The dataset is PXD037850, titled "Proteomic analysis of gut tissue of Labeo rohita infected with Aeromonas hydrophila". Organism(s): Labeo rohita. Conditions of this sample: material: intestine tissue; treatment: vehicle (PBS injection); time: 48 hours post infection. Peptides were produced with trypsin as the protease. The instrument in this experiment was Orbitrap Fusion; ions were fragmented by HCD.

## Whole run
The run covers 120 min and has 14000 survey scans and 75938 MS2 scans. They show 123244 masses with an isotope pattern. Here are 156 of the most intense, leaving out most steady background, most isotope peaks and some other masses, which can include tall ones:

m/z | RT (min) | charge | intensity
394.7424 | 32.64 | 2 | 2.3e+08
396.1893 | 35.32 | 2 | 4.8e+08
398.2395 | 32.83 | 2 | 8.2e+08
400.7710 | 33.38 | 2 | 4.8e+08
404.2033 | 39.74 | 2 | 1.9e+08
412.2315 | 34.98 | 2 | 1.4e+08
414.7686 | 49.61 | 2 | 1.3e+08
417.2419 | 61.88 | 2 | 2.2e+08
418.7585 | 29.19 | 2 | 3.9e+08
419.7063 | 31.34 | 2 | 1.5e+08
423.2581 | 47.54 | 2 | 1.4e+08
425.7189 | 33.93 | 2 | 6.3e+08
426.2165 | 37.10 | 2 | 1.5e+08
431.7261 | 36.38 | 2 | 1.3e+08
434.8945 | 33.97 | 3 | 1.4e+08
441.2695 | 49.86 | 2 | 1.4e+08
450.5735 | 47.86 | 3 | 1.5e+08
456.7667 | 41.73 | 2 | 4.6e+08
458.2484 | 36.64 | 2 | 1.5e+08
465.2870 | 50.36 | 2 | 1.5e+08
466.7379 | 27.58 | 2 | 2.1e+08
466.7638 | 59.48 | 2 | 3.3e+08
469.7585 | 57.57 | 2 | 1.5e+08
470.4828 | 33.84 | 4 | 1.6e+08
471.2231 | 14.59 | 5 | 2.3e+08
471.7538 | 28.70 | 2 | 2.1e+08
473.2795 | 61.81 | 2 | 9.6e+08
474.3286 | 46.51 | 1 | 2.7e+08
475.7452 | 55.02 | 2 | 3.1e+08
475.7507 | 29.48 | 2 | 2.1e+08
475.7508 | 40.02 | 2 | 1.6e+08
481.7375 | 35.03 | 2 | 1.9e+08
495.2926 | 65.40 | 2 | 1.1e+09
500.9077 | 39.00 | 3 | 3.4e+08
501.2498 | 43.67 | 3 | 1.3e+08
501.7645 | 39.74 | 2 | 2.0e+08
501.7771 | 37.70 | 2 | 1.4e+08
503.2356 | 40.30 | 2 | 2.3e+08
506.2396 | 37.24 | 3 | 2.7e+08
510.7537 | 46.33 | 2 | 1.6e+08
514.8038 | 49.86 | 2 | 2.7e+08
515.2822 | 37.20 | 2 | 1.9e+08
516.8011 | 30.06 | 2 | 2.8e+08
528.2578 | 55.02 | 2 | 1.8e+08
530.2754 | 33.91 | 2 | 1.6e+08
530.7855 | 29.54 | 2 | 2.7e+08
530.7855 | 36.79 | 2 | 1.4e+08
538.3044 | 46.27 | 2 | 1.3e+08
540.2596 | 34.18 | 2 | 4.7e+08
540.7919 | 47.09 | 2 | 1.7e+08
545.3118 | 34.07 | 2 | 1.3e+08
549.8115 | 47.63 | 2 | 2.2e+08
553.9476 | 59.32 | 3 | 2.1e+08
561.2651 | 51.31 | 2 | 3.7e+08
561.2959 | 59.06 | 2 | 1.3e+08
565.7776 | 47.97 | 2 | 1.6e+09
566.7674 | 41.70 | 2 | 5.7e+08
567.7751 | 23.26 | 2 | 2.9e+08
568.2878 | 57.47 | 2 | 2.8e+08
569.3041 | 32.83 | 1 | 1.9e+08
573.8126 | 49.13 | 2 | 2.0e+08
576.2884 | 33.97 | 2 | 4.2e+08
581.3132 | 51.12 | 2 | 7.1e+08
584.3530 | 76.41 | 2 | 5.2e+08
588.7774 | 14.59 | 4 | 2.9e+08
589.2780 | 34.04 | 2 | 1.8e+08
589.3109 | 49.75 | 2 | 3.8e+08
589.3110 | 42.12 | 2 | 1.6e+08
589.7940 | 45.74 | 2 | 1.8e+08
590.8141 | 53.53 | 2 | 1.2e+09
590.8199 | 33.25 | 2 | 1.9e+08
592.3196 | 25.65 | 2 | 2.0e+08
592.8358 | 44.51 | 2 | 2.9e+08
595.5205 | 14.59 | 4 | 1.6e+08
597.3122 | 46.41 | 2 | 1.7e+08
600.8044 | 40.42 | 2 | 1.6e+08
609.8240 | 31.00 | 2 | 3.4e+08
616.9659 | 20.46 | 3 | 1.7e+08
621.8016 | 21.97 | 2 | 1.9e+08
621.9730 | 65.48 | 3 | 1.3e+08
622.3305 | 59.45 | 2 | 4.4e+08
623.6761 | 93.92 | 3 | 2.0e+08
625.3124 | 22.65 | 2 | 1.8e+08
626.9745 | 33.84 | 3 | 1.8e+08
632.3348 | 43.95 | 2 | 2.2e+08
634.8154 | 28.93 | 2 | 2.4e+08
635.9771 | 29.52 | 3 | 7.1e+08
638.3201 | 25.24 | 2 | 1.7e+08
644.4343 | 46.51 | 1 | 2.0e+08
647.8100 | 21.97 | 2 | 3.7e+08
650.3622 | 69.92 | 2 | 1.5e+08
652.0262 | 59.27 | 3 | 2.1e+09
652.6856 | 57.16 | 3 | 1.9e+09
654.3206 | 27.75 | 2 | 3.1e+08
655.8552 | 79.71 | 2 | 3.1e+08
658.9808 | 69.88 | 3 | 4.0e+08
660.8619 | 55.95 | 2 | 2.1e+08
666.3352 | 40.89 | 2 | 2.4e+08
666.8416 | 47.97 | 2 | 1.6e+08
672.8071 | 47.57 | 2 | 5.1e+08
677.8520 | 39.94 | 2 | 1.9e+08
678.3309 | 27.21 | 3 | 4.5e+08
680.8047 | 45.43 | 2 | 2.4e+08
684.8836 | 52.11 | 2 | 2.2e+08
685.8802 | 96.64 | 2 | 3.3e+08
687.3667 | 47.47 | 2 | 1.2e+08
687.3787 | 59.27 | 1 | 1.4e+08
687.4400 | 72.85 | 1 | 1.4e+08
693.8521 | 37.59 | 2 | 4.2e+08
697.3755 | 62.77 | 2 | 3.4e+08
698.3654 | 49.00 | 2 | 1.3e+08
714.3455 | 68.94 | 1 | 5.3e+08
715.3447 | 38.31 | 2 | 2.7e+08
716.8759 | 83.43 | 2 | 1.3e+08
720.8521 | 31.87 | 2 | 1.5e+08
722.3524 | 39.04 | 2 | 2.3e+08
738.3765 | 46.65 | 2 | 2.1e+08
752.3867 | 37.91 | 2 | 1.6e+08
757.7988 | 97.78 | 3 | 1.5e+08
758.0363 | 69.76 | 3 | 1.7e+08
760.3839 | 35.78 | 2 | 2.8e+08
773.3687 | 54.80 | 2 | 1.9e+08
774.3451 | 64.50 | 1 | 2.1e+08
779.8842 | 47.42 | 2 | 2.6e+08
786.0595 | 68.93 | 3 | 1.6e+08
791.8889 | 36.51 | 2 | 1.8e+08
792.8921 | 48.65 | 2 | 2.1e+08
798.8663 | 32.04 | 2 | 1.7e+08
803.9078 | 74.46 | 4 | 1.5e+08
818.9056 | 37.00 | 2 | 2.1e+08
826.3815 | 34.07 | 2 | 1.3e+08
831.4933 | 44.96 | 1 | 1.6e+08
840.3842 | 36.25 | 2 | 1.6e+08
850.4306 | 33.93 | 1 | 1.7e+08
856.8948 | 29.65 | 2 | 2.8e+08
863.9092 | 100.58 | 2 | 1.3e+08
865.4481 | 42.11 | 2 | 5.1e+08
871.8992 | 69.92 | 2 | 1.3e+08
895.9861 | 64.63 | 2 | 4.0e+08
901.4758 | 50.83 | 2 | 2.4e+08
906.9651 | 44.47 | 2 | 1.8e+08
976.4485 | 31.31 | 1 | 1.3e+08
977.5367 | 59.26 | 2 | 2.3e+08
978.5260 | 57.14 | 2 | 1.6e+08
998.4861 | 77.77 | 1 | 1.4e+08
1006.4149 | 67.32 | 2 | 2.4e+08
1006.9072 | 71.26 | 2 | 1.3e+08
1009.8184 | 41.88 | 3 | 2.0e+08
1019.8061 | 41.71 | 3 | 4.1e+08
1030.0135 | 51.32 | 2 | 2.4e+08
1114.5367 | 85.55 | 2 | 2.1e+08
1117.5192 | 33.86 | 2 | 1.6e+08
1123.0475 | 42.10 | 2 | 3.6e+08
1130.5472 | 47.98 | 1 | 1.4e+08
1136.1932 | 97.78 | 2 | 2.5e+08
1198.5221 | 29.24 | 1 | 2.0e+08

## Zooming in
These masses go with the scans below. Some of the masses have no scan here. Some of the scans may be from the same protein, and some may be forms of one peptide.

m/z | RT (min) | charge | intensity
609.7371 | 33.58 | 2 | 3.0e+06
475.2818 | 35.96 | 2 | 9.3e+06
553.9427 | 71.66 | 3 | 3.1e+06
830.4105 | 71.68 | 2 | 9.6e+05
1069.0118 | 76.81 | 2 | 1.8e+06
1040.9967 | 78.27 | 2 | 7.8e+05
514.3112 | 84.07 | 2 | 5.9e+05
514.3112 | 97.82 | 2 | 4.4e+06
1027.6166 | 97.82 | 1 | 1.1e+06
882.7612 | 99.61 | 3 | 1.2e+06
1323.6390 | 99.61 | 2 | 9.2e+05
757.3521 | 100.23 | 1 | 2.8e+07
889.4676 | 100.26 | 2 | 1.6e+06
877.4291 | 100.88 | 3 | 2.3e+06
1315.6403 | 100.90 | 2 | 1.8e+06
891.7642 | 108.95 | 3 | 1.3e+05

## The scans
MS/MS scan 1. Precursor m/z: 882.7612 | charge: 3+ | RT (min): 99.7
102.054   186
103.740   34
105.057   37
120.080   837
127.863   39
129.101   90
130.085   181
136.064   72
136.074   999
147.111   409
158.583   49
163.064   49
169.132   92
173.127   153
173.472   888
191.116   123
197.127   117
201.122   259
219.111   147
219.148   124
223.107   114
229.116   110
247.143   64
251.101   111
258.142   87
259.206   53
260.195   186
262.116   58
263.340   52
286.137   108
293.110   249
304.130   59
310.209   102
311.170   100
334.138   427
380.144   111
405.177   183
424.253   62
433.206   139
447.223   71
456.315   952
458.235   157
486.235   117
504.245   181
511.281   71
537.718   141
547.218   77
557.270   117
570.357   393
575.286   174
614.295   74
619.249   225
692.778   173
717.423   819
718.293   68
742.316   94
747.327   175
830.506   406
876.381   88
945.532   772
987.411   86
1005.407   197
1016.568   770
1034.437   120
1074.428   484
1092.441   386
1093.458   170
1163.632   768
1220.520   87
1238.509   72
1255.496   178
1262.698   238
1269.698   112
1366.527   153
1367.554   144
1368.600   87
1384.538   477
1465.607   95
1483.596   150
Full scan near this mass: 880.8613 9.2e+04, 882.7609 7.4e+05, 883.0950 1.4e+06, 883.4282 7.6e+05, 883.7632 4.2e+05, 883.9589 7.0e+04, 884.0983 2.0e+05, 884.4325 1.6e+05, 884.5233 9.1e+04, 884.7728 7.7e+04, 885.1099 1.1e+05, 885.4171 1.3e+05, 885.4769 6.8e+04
Ions assigned:
y1 147.111
y2 260.195
y4 456.315
y5 570.357
y6 717.423
y7 830.506
y8 945.532
y9 1016.568
y10 1163.632
y11 1262.698
b2 201.122
b3 258.142
b4 405.177
b5 504.245
b6 575.286
b8 747.327
b10 1005.407
b11 1092.441
b12 1255.496
b13 1384.538
y1-H2O 129.101
y1-NH3 130.085
b5-H2O 486.235
b6-CH4SO 511.281
b6-H2O 557.270
b7-H2O 614.295
b11-H2O 1074.428
b13-H2O 1366.527
b14-H2O 1465.607
a2 173.127
PV-CO internal 169.132
FA-CO internal 191.116
PV internal 197.127
FA internal 219.111
VF-CO internal 219.148
SY-CO internal 223.107
EV internal 229.116
VF internal 247.143
SY internal 251.101
FN internal 262.116
YE internal 293.110
VGM[Oxidation] internal 304.130
PVI internal 310.209
NPV internal 311.170
FAD internal 334.138
ESY internal 380.144
NPVI internal 424.253
VFAD internal 433.206
EVFA internal 447.223
FNPV internal 458.235
immonium E 102.054
immonium F 120.080
immonium Y 136.074
Proposed peptides:
1. TVGM[Oxidation]VAGDEESYEVFADLFNPVIK (99%)

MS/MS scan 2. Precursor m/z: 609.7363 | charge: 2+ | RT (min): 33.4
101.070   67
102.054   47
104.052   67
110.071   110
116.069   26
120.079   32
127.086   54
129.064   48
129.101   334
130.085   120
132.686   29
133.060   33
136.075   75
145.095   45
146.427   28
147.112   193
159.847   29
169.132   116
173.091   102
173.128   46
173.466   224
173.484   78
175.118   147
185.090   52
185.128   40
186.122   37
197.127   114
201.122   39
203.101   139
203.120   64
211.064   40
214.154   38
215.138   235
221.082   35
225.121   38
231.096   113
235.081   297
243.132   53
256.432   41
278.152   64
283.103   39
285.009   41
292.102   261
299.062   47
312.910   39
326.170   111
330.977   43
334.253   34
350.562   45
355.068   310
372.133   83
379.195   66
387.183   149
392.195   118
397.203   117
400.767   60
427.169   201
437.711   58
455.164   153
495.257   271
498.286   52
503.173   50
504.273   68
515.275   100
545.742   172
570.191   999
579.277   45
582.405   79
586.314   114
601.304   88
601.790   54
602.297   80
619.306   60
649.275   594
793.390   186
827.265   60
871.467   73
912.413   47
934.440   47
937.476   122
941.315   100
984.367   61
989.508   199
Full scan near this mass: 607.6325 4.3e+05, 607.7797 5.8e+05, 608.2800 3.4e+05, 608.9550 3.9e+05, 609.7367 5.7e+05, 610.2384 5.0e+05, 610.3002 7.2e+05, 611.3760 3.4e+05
Ions assigned:
y1 147.112
y2 278.152
y3 392.195
y5 649.275
b2 235.081
b3 292.102
b4 455.164
b5 570.191
b7 827.265
b8 941.315
y1-H2O 129.101
y1-NH3 130.085
a4 427.169
PC[Carbamidomethyl]N internal 372.133
PC[Carbamidomethyl]NM internal 503.173
immonium M 104.052
immonium H 110.071
immonium Y 136.075
Proposed peptides:
1. HN[Ammonia-loss]GYDPC[Carbamidomethyl]NMK (75%)
2. anything else (25%)

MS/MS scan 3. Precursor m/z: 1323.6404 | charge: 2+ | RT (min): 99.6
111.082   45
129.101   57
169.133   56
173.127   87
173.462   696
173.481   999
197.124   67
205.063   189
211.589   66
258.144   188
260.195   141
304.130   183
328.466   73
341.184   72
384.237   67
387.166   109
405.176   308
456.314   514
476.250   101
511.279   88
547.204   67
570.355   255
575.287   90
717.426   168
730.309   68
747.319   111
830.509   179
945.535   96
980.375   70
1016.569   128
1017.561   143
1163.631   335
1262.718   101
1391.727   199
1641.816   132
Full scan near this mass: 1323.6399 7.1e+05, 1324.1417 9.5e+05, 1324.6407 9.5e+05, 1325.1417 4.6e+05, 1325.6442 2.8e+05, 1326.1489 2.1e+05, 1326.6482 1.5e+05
The same neutral mass as scan 1, at another charge and at about the same time. Shared peaks include scan 1's y4, y5, y6, y7, y8, y9, y10 and y11.
Ions assigned:
y2 260.195
y4 456.314
y5 570.355
y6 717.426
y7 830.509
y8 945.535
y9 1016.569
y10 1163.631
y11 1262.718
y12 1391.727
y14 1641.816
b3 258.144
b4 405.176
b6 575.287
b8 747.319
y1-H2O 129.101
b4-H2O 387.166
a2 173.127
GM[Oxidation] internal 205.063
VGM[Oxidation] internal 304.130
Proposed peptides:
1. TVGM[Oxidation]VAGDEESYEVFADLFNPVIK (99%)

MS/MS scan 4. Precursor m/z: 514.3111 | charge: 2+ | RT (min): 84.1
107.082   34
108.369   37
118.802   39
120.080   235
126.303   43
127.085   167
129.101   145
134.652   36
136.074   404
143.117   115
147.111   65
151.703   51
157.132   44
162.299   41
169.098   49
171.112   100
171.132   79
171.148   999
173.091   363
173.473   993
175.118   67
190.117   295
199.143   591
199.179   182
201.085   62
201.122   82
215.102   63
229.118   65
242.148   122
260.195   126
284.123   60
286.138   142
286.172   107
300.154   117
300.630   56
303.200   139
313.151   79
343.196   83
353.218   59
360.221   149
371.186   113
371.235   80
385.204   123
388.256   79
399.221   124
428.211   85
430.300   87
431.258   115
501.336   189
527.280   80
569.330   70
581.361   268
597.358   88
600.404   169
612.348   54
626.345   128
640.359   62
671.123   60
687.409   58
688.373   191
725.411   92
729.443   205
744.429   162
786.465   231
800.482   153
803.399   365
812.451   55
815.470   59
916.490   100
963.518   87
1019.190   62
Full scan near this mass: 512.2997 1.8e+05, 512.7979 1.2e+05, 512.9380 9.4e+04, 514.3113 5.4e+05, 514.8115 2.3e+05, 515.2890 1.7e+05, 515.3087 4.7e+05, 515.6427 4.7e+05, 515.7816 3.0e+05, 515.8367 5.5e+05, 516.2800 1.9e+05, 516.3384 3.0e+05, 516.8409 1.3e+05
Ions assigned:
y1 147.111
y2 260.195
y4 388.256
y5 501.336
y7 687.409
y8 786.465
b2 242.148
b5 527.280
b6 640.359
y1-H2O 129.101
Proposed peptides:
1. [Carbamyl]-VVVDALAGLK (35%)
2. anything else (65%)

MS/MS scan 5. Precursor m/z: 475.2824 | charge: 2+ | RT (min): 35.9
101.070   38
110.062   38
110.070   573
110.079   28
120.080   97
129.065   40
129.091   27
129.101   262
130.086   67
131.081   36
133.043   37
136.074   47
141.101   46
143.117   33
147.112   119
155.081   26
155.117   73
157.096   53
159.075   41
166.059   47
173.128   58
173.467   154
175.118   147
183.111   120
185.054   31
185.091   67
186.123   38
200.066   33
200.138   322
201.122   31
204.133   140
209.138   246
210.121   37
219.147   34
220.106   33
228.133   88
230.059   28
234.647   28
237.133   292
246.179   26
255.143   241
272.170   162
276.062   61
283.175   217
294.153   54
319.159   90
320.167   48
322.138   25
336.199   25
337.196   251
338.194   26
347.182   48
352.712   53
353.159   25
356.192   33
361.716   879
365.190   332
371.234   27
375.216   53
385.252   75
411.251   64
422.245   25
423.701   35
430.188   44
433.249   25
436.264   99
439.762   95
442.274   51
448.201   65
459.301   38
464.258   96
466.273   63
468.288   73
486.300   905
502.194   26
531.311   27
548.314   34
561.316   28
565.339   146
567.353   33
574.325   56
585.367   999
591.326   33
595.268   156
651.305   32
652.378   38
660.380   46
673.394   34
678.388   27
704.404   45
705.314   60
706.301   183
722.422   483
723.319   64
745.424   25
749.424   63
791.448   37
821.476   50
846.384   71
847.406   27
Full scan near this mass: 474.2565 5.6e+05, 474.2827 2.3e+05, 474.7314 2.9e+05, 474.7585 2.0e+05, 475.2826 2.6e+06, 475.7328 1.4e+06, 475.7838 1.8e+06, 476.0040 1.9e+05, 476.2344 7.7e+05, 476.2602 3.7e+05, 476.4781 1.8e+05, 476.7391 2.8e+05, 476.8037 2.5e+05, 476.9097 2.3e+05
Ions assigned:
y1 175.118
y2 272.170
y3 385.252
y4 486.300
y5 585.367
y6 722.422
y6++ 361.716
y7++ 411.251
y8++ 439.762
b2 129.065
b3 228.133
b4 365.190
b5 464.258
b7 678.388
y2-NH3 255.143
y4-H2O 468.288
y4-H2O++ 234.647
y5-H2O 567.353
y6-H2O++ 352.712
b3-H2O 210.121
b4-H2O 347.182
b7-H2O 660.380
a2 101.070
a3 200.138
a4 337.196
a5 436.264
prec-H2O++ 466.273
GV-CO internal 129.101
GV internal 157.096
VT-CO internal 173.128
VT-H2O internal 183.111
VT internal 201.122
VH-CO internal 209.138
VH internal 237.133
GVH internal 294.153
VHV internal 336.199
immonium H 110.070
Proposed peptides:
1. AGVHVTLPR (99%)

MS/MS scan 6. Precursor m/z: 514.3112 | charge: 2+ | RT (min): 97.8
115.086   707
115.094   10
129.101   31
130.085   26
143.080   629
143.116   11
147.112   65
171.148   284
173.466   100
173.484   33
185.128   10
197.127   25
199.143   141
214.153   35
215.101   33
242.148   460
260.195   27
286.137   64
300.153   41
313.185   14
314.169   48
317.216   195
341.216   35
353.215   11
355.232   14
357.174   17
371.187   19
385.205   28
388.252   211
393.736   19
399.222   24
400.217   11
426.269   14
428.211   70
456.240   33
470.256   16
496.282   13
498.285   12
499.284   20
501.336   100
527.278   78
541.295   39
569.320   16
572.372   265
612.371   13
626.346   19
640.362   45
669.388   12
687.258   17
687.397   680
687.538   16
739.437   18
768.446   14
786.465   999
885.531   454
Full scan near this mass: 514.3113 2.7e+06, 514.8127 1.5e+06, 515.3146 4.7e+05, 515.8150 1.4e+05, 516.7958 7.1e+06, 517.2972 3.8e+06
Ions assigned:
y1 147.112
y2 260.195
y3 317.216
y4 388.252
y5 501.336
y6 572.372
y7 687.397
y8 786.465
y8++ 393.736
y9 885.531
b1 143.080
b2 242.148
b3 341.216
b4 456.240
b5 527.278
b6 640.362
y1-H2O 129.101
y1-NH3 130.085
y7-H2O 669.388
a1 115.086
a2 214.153
a5 499.284
a6 612.371
VV-CO internal 171.148
AL internal 185.128
VV internal 199.143
VD internal 215.101
VDA internal 286.137
DAL internal 300.153
ALAG internal 313.185
VVD internal 314.169
LAGL internal 355.232
DALA internal 371.187
VVDA internal 385.205
VDAL internal 399.222
Proposed peptides:
1. [Carbamyl]-VVVDALAGLK (85%)
2. anything else (15%)

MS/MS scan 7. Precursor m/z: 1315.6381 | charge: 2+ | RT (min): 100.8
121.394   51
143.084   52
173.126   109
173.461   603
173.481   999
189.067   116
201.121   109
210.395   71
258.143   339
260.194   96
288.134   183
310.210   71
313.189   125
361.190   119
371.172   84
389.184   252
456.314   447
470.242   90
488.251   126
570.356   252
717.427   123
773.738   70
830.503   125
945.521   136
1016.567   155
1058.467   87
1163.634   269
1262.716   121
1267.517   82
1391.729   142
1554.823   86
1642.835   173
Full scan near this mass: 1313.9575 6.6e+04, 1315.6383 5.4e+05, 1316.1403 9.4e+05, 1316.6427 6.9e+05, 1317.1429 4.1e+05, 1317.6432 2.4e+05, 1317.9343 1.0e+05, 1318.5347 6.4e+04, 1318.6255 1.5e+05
Relative to scan 1, this peptide measures about 16.00 Da lighter. Recurring here: that scan's y4, y5, y6, y7, y8, y9, y10 and y11. Moved by the same mass: scan 1's b4 to 389.184, b5 to 488.251.
Ions assigned:
y2 260.194
y4 456.314
y5 570.356
y6 717.427
y7 830.503
y8 945.521
y9 1016.567
y10 1163.634
y11 1262.716
y12 1391.729
y13 1554.823
b2 201.121
b3 258.143
b4 389.184
b5 488.251
b4-H2O 371.172
b5-H2O 470.242
a2 173.126
a4 361.190
GM internal 189.067
VGM internal 288.134
PVI internal 310.210
Proposed peptides:
1. TVGMVAGDEESYEVFADLFNPVIK (99%)

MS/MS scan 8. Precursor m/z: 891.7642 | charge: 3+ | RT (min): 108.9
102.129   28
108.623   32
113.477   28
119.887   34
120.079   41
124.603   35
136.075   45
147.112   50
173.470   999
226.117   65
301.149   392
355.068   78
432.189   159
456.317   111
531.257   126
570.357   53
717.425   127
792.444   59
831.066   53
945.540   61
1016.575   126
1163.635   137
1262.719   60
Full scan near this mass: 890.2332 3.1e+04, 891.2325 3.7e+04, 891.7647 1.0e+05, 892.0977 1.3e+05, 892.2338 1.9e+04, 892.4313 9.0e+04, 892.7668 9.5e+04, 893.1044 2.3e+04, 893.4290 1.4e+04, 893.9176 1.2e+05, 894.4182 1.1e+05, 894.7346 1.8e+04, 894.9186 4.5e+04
Ions assigned:
y1 147.112
y4 456.317
y5 570.357
y6 717.425
y8 945.540
y9 1016.575
y10 1163.635
y11 1262.719
b3 301.149
b4 432.189
b5 531.257
b2-H2O 226.117
immonium F 120.079
immonium Y 136.075
Proposed peptides:
1. [Carbamyl]-TVGMVAGDEESYEVFADLFNPVIK (40%)
2. anything else (60%)

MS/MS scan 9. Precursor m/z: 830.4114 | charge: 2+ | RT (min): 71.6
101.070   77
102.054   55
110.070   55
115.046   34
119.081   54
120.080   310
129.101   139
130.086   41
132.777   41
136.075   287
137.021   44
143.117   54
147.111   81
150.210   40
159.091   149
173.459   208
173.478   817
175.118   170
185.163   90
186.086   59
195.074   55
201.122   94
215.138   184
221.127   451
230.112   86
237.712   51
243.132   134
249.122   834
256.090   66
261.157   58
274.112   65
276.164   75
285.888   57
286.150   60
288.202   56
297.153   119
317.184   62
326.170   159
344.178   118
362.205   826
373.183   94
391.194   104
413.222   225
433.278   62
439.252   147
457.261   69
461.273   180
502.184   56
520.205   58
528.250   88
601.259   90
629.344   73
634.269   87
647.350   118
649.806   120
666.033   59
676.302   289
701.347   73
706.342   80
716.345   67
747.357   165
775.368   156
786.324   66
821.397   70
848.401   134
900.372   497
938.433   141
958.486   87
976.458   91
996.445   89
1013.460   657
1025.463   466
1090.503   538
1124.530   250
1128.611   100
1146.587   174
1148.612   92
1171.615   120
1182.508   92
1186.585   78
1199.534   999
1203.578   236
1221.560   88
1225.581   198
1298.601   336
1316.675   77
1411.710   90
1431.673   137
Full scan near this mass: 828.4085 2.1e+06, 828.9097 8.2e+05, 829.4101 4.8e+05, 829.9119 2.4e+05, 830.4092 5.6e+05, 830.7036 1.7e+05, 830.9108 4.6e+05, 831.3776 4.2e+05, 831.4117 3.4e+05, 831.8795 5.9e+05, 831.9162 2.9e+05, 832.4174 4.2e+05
Ions assigned:
y1 175.118
y2 276.164
y3 413.222
y4 528.250
y6 786.324
y7 900.372
y8 1013.460
y9 1199.534
y10 1298.601
y10++ 649.806
y11++ 706.342
b2 249.122
b3 362.205
b4 461.273
b5 647.350
y9-NH3 1182.508
b5-H2O 629.344
a2 221.127
a4 433.278
prec-H2O++ 821.397
FL internal 261.157
VW internal 286.150
immonium E 102.054
immonium H 110.070
immonium F 120.080
immonium W 159.091
Proposed peptides:
1. TFLVWINEEDHTR (99%)
Another precursor seems to contribute: ELTLLNQTLQDESR/2 at m/z 830.43, with b2 243.132, b3 344.178, b4 457.261, y5 634.269, y6 747.357, y7 848.401, y8 976.458, y9 1090.503, y11 1316.675

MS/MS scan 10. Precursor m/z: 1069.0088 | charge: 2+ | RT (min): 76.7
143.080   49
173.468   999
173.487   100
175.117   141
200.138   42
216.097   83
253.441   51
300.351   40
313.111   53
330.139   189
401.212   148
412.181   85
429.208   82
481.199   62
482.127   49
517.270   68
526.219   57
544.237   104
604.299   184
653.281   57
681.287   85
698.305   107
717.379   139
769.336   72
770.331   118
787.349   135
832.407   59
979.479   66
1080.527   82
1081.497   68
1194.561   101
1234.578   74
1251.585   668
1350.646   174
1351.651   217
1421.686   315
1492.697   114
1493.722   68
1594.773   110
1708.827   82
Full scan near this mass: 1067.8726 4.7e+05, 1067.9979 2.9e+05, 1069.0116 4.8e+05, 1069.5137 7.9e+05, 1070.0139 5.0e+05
Ions assigned:
y1 175.117
y4 517.270
y5 604.299
y6 717.379
y7 832.407
y8 979.479
y9 1080.527
y10 1194.561
y11 1251.585
y12 1350.646
y13 1421.686
y14 1492.697
y16 1708.827
b2 216.097
b4 330.139
b5 429.208
b6 544.237
b9 787.349
y11-NH3 1234.578
b6-H2O 526.219
b8-H2O 698.305
b9-H2O 769.336
a5 401.212
AA internal 143.080
y12 isotope 1351.651
Proposed peptides:
1. [Carbamidomethyl]-GTGGVDTAAVGNTFDISNLDR (60%)
2. anything else (40%)

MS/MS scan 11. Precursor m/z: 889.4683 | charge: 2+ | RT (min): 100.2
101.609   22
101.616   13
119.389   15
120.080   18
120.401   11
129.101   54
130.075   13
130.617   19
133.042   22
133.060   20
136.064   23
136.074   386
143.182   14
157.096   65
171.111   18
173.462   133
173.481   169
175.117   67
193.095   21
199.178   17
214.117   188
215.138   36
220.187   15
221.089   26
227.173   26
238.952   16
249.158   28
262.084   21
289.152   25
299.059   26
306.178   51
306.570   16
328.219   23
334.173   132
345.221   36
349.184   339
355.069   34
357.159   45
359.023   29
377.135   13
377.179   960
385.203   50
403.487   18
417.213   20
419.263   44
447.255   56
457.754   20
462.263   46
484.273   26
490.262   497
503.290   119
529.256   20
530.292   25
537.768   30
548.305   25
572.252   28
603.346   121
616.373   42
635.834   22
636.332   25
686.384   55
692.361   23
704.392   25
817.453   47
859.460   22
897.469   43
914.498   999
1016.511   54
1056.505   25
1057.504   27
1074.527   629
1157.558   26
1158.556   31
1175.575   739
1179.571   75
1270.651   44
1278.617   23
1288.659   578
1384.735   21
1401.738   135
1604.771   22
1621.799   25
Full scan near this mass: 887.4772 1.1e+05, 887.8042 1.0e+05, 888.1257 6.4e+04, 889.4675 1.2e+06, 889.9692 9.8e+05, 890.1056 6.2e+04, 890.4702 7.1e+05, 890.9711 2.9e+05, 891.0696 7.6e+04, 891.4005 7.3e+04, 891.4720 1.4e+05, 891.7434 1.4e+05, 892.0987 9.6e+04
Ions assigned:
y1 175.117
y3 345.221
y5 503.290
y6 616.373
y8 817.453
y9 914.498
y9++ 457.754
y10 1074.527
y10++ 537.768
y11 1175.575
y12 1288.659
y13 1401.738
b1 157.096
b2 214.117
b3 377.179
b4 490.262
b5 603.346
b6 704.392
y9-NH3 897.469
y10-NH3 1057.504
y10-NH3++ 529.256
y11-H2O 1157.558
y11-NH3 1158.556
y12-H2O 1270.651
y12-H2O++ 635.834
b6-H2O 686.384
a1 129.101
a3 349.184
LG internal 171.111
GY-CO internal 193.095
IL-CO internal 199.178
LT internal 215.138
GY internal 221.089
IL internal 227.173
TC[Carbamidomethyl] internal 262.084
ILT internal 328.219
GYI internal 334.173
GYIL internal 447.255
immonium C(cam) 133.042
immonium Y 136.074
y12-H2O++ isotope 636.332
Proposed peptides:
1. [Carbamyl]-LGYILTC[Carbamidomethyl]PSNLGTGLR (90%)

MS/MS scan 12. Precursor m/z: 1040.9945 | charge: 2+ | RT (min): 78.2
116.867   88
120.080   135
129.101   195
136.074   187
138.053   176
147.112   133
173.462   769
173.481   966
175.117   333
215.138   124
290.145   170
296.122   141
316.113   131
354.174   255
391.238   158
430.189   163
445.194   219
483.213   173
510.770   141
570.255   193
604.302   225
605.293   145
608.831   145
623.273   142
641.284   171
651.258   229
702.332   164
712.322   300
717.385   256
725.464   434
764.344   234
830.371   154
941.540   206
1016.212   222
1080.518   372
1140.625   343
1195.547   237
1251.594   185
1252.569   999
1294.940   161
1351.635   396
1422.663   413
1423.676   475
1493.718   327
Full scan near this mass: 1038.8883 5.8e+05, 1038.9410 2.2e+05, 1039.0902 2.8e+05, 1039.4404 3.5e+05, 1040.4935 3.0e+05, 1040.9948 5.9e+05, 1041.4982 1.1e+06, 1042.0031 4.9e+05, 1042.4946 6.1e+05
Ions assigned:
y1 175.117
y2 290.145
y5 604.302
y6 717.385
y9 1080.518
y10 1195.547
y11 1252.569
y12 1351.635
y13 1422.663
y14 1493.718
b5-H2O 354.174
b7-H2O 570.255
b8-H2O 641.284
b9-H2O 712.322
DISN internal 430.189
immonium F 120.080
y13 isotope 1423.676
Proposed peptides:
1. GTGGVDTAAVGDTFDISNLDR (99%)

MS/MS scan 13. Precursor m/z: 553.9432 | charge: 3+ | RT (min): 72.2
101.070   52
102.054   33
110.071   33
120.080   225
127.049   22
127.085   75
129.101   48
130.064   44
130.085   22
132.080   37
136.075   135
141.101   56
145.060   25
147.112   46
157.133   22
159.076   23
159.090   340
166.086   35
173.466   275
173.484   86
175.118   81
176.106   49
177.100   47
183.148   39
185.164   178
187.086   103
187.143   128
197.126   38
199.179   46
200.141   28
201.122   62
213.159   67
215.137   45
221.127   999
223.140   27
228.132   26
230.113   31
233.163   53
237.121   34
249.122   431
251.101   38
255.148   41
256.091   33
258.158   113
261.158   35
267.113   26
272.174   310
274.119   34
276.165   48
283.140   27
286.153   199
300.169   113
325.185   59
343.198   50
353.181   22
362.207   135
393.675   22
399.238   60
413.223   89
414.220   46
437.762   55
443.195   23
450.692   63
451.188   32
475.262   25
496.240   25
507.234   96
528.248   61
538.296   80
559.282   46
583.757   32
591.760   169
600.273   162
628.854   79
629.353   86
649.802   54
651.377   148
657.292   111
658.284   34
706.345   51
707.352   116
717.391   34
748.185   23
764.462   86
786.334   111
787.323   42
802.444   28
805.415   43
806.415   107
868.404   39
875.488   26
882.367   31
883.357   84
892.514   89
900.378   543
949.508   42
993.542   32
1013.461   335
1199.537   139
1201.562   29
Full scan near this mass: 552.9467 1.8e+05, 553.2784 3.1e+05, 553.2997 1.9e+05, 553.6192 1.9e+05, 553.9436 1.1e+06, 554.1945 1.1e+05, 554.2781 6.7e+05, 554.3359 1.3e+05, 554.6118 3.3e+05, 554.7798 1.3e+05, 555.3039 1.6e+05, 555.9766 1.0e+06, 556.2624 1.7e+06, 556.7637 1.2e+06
The same neutral mass as scan 9, in a different charge state. Shared peaks include scan 9's y3, y4, y6, y7, y8, y9, y10++ and y11++.
Ions assigned:
y1 175.118
y2 276.165
y3 413.223
y4 528.248
y5 657.292
y6 786.334
y6++ 393.675
y7 900.378
y7++ 450.692
y8 1013.461
y8++ 507.234
y9 1199.537
y9++ 600.273
y10++ 649.802
y11++ 706.345
b2 249.122
b3 362.207
y2-H2O 258.158
y7-H2O 882.367
y7-NH3 883.357
y9-NH3++ 591.760
a2 221.127
LV-CO internal 185.164
LV internal 213.159
IN internal 228.132
FL-CO internal 233.163
FL internal 261.158
WI-CO internal 272.174
VW internal 286.153
WI internal 300.169
LVW internal 399.238
immonium E 102.054
immonium H 110.071
immonium F 120.080
immonium W 159.090
Proposed peptides:
1. TFLVWINEEDHTR (99%)

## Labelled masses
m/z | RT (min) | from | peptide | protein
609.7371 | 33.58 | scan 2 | HN[Ammonia-loss]GYDPC[Carbamidomethyl]NMK (uncertain) | Creatine kinase U-type, mitochondrial (A0ABQ8LC62), if the peptide is right
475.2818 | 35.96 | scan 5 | AGVHVTLPR | Creatine kinase U-type, mitochondrial (A0ABQ8LC62)
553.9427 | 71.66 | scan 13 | TFLVWINEEDHTR | Creatine kinase U-type, mitochondrial (A0ABQ8LC62)
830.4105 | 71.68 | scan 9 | TFLVWINEEDHTR | Creatine kinase U-type, mitochondrial (A0ABQ8LC62)
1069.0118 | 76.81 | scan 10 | [Carbamidomethyl]-GTGGVDTAAVGNTFDISNLDR (uncertain) | Creatine kinase U-type, mitochondrial (A0ABQ8LC62), if the peptide is right
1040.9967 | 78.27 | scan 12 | GTGGVDTAAVGDTFDISNLDR | Creatine kinase U-type, mitochondrial (A0ABQ8LC62) (or a close relative)
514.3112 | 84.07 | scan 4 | [Carbamyl]-VVVDALAGLK (only a guess) | Creatine kinase U-type, mitochondrial (A0ABQ8LC62), if the peptide is right
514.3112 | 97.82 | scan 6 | [Carbamyl]-VVVDALAGLK | Creatine kinase U-type, mitochondrial (A0ABQ8LC62)
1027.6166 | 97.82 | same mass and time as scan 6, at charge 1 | [Carbamyl]-VVVDALAGLK | Creatine kinase U-type, mitochondrial (A0ABQ8LC62)
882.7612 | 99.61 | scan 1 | TVGM[Oxidation]VAGDEESYEVFADLFNPVIK | Creatine kinase U-type, mitochondrial (A0ABQ8LC62)
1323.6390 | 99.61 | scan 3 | TVGM[Oxidation]VAGDEESYEVFADLFNPVIK | Creatine kinase U-type, mitochondrial (A0ABQ8LC62)
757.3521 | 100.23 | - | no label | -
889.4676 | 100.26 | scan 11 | [Carbamyl]-LGYILTC[Carbamidomethyl]PSNLGTGLR | Creatine kinase U-type, mitochondrial (A0ABQ8LC62)
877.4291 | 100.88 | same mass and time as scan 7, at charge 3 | TVGMVAGDEESYEVFADLFNPVIK | Creatine kinase U-type, mitochondrial (A0ABQ8LC62)
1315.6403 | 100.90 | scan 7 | TVGMVAGDEESYEVFADLFNPVIK | Creatine kinase U-type, mitochondrial (A0ABQ8LC62)
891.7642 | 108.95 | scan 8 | [Carbamyl]-TVGMVAGDEESYEVFADLFNPVIK (only a guess) | Creatine kinase U-type, mitochondrial (A0ABQ8LC62), if the peptide is right

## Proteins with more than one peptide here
- Scans 1, 3, 5, 6, 7, 9, 11, 12 and 13: 6 peptides of Creatine kinase U-type, mitochondrial (H4Q32_018390, A0ABQ8LC62). These scans cover residues 259-282, 345-354, 412-424, 465-489 and 509-529 of its 571 residues. 1 of the peptides could also come from a close relative. Scans 2, 4, 8 and 10 may belong here too.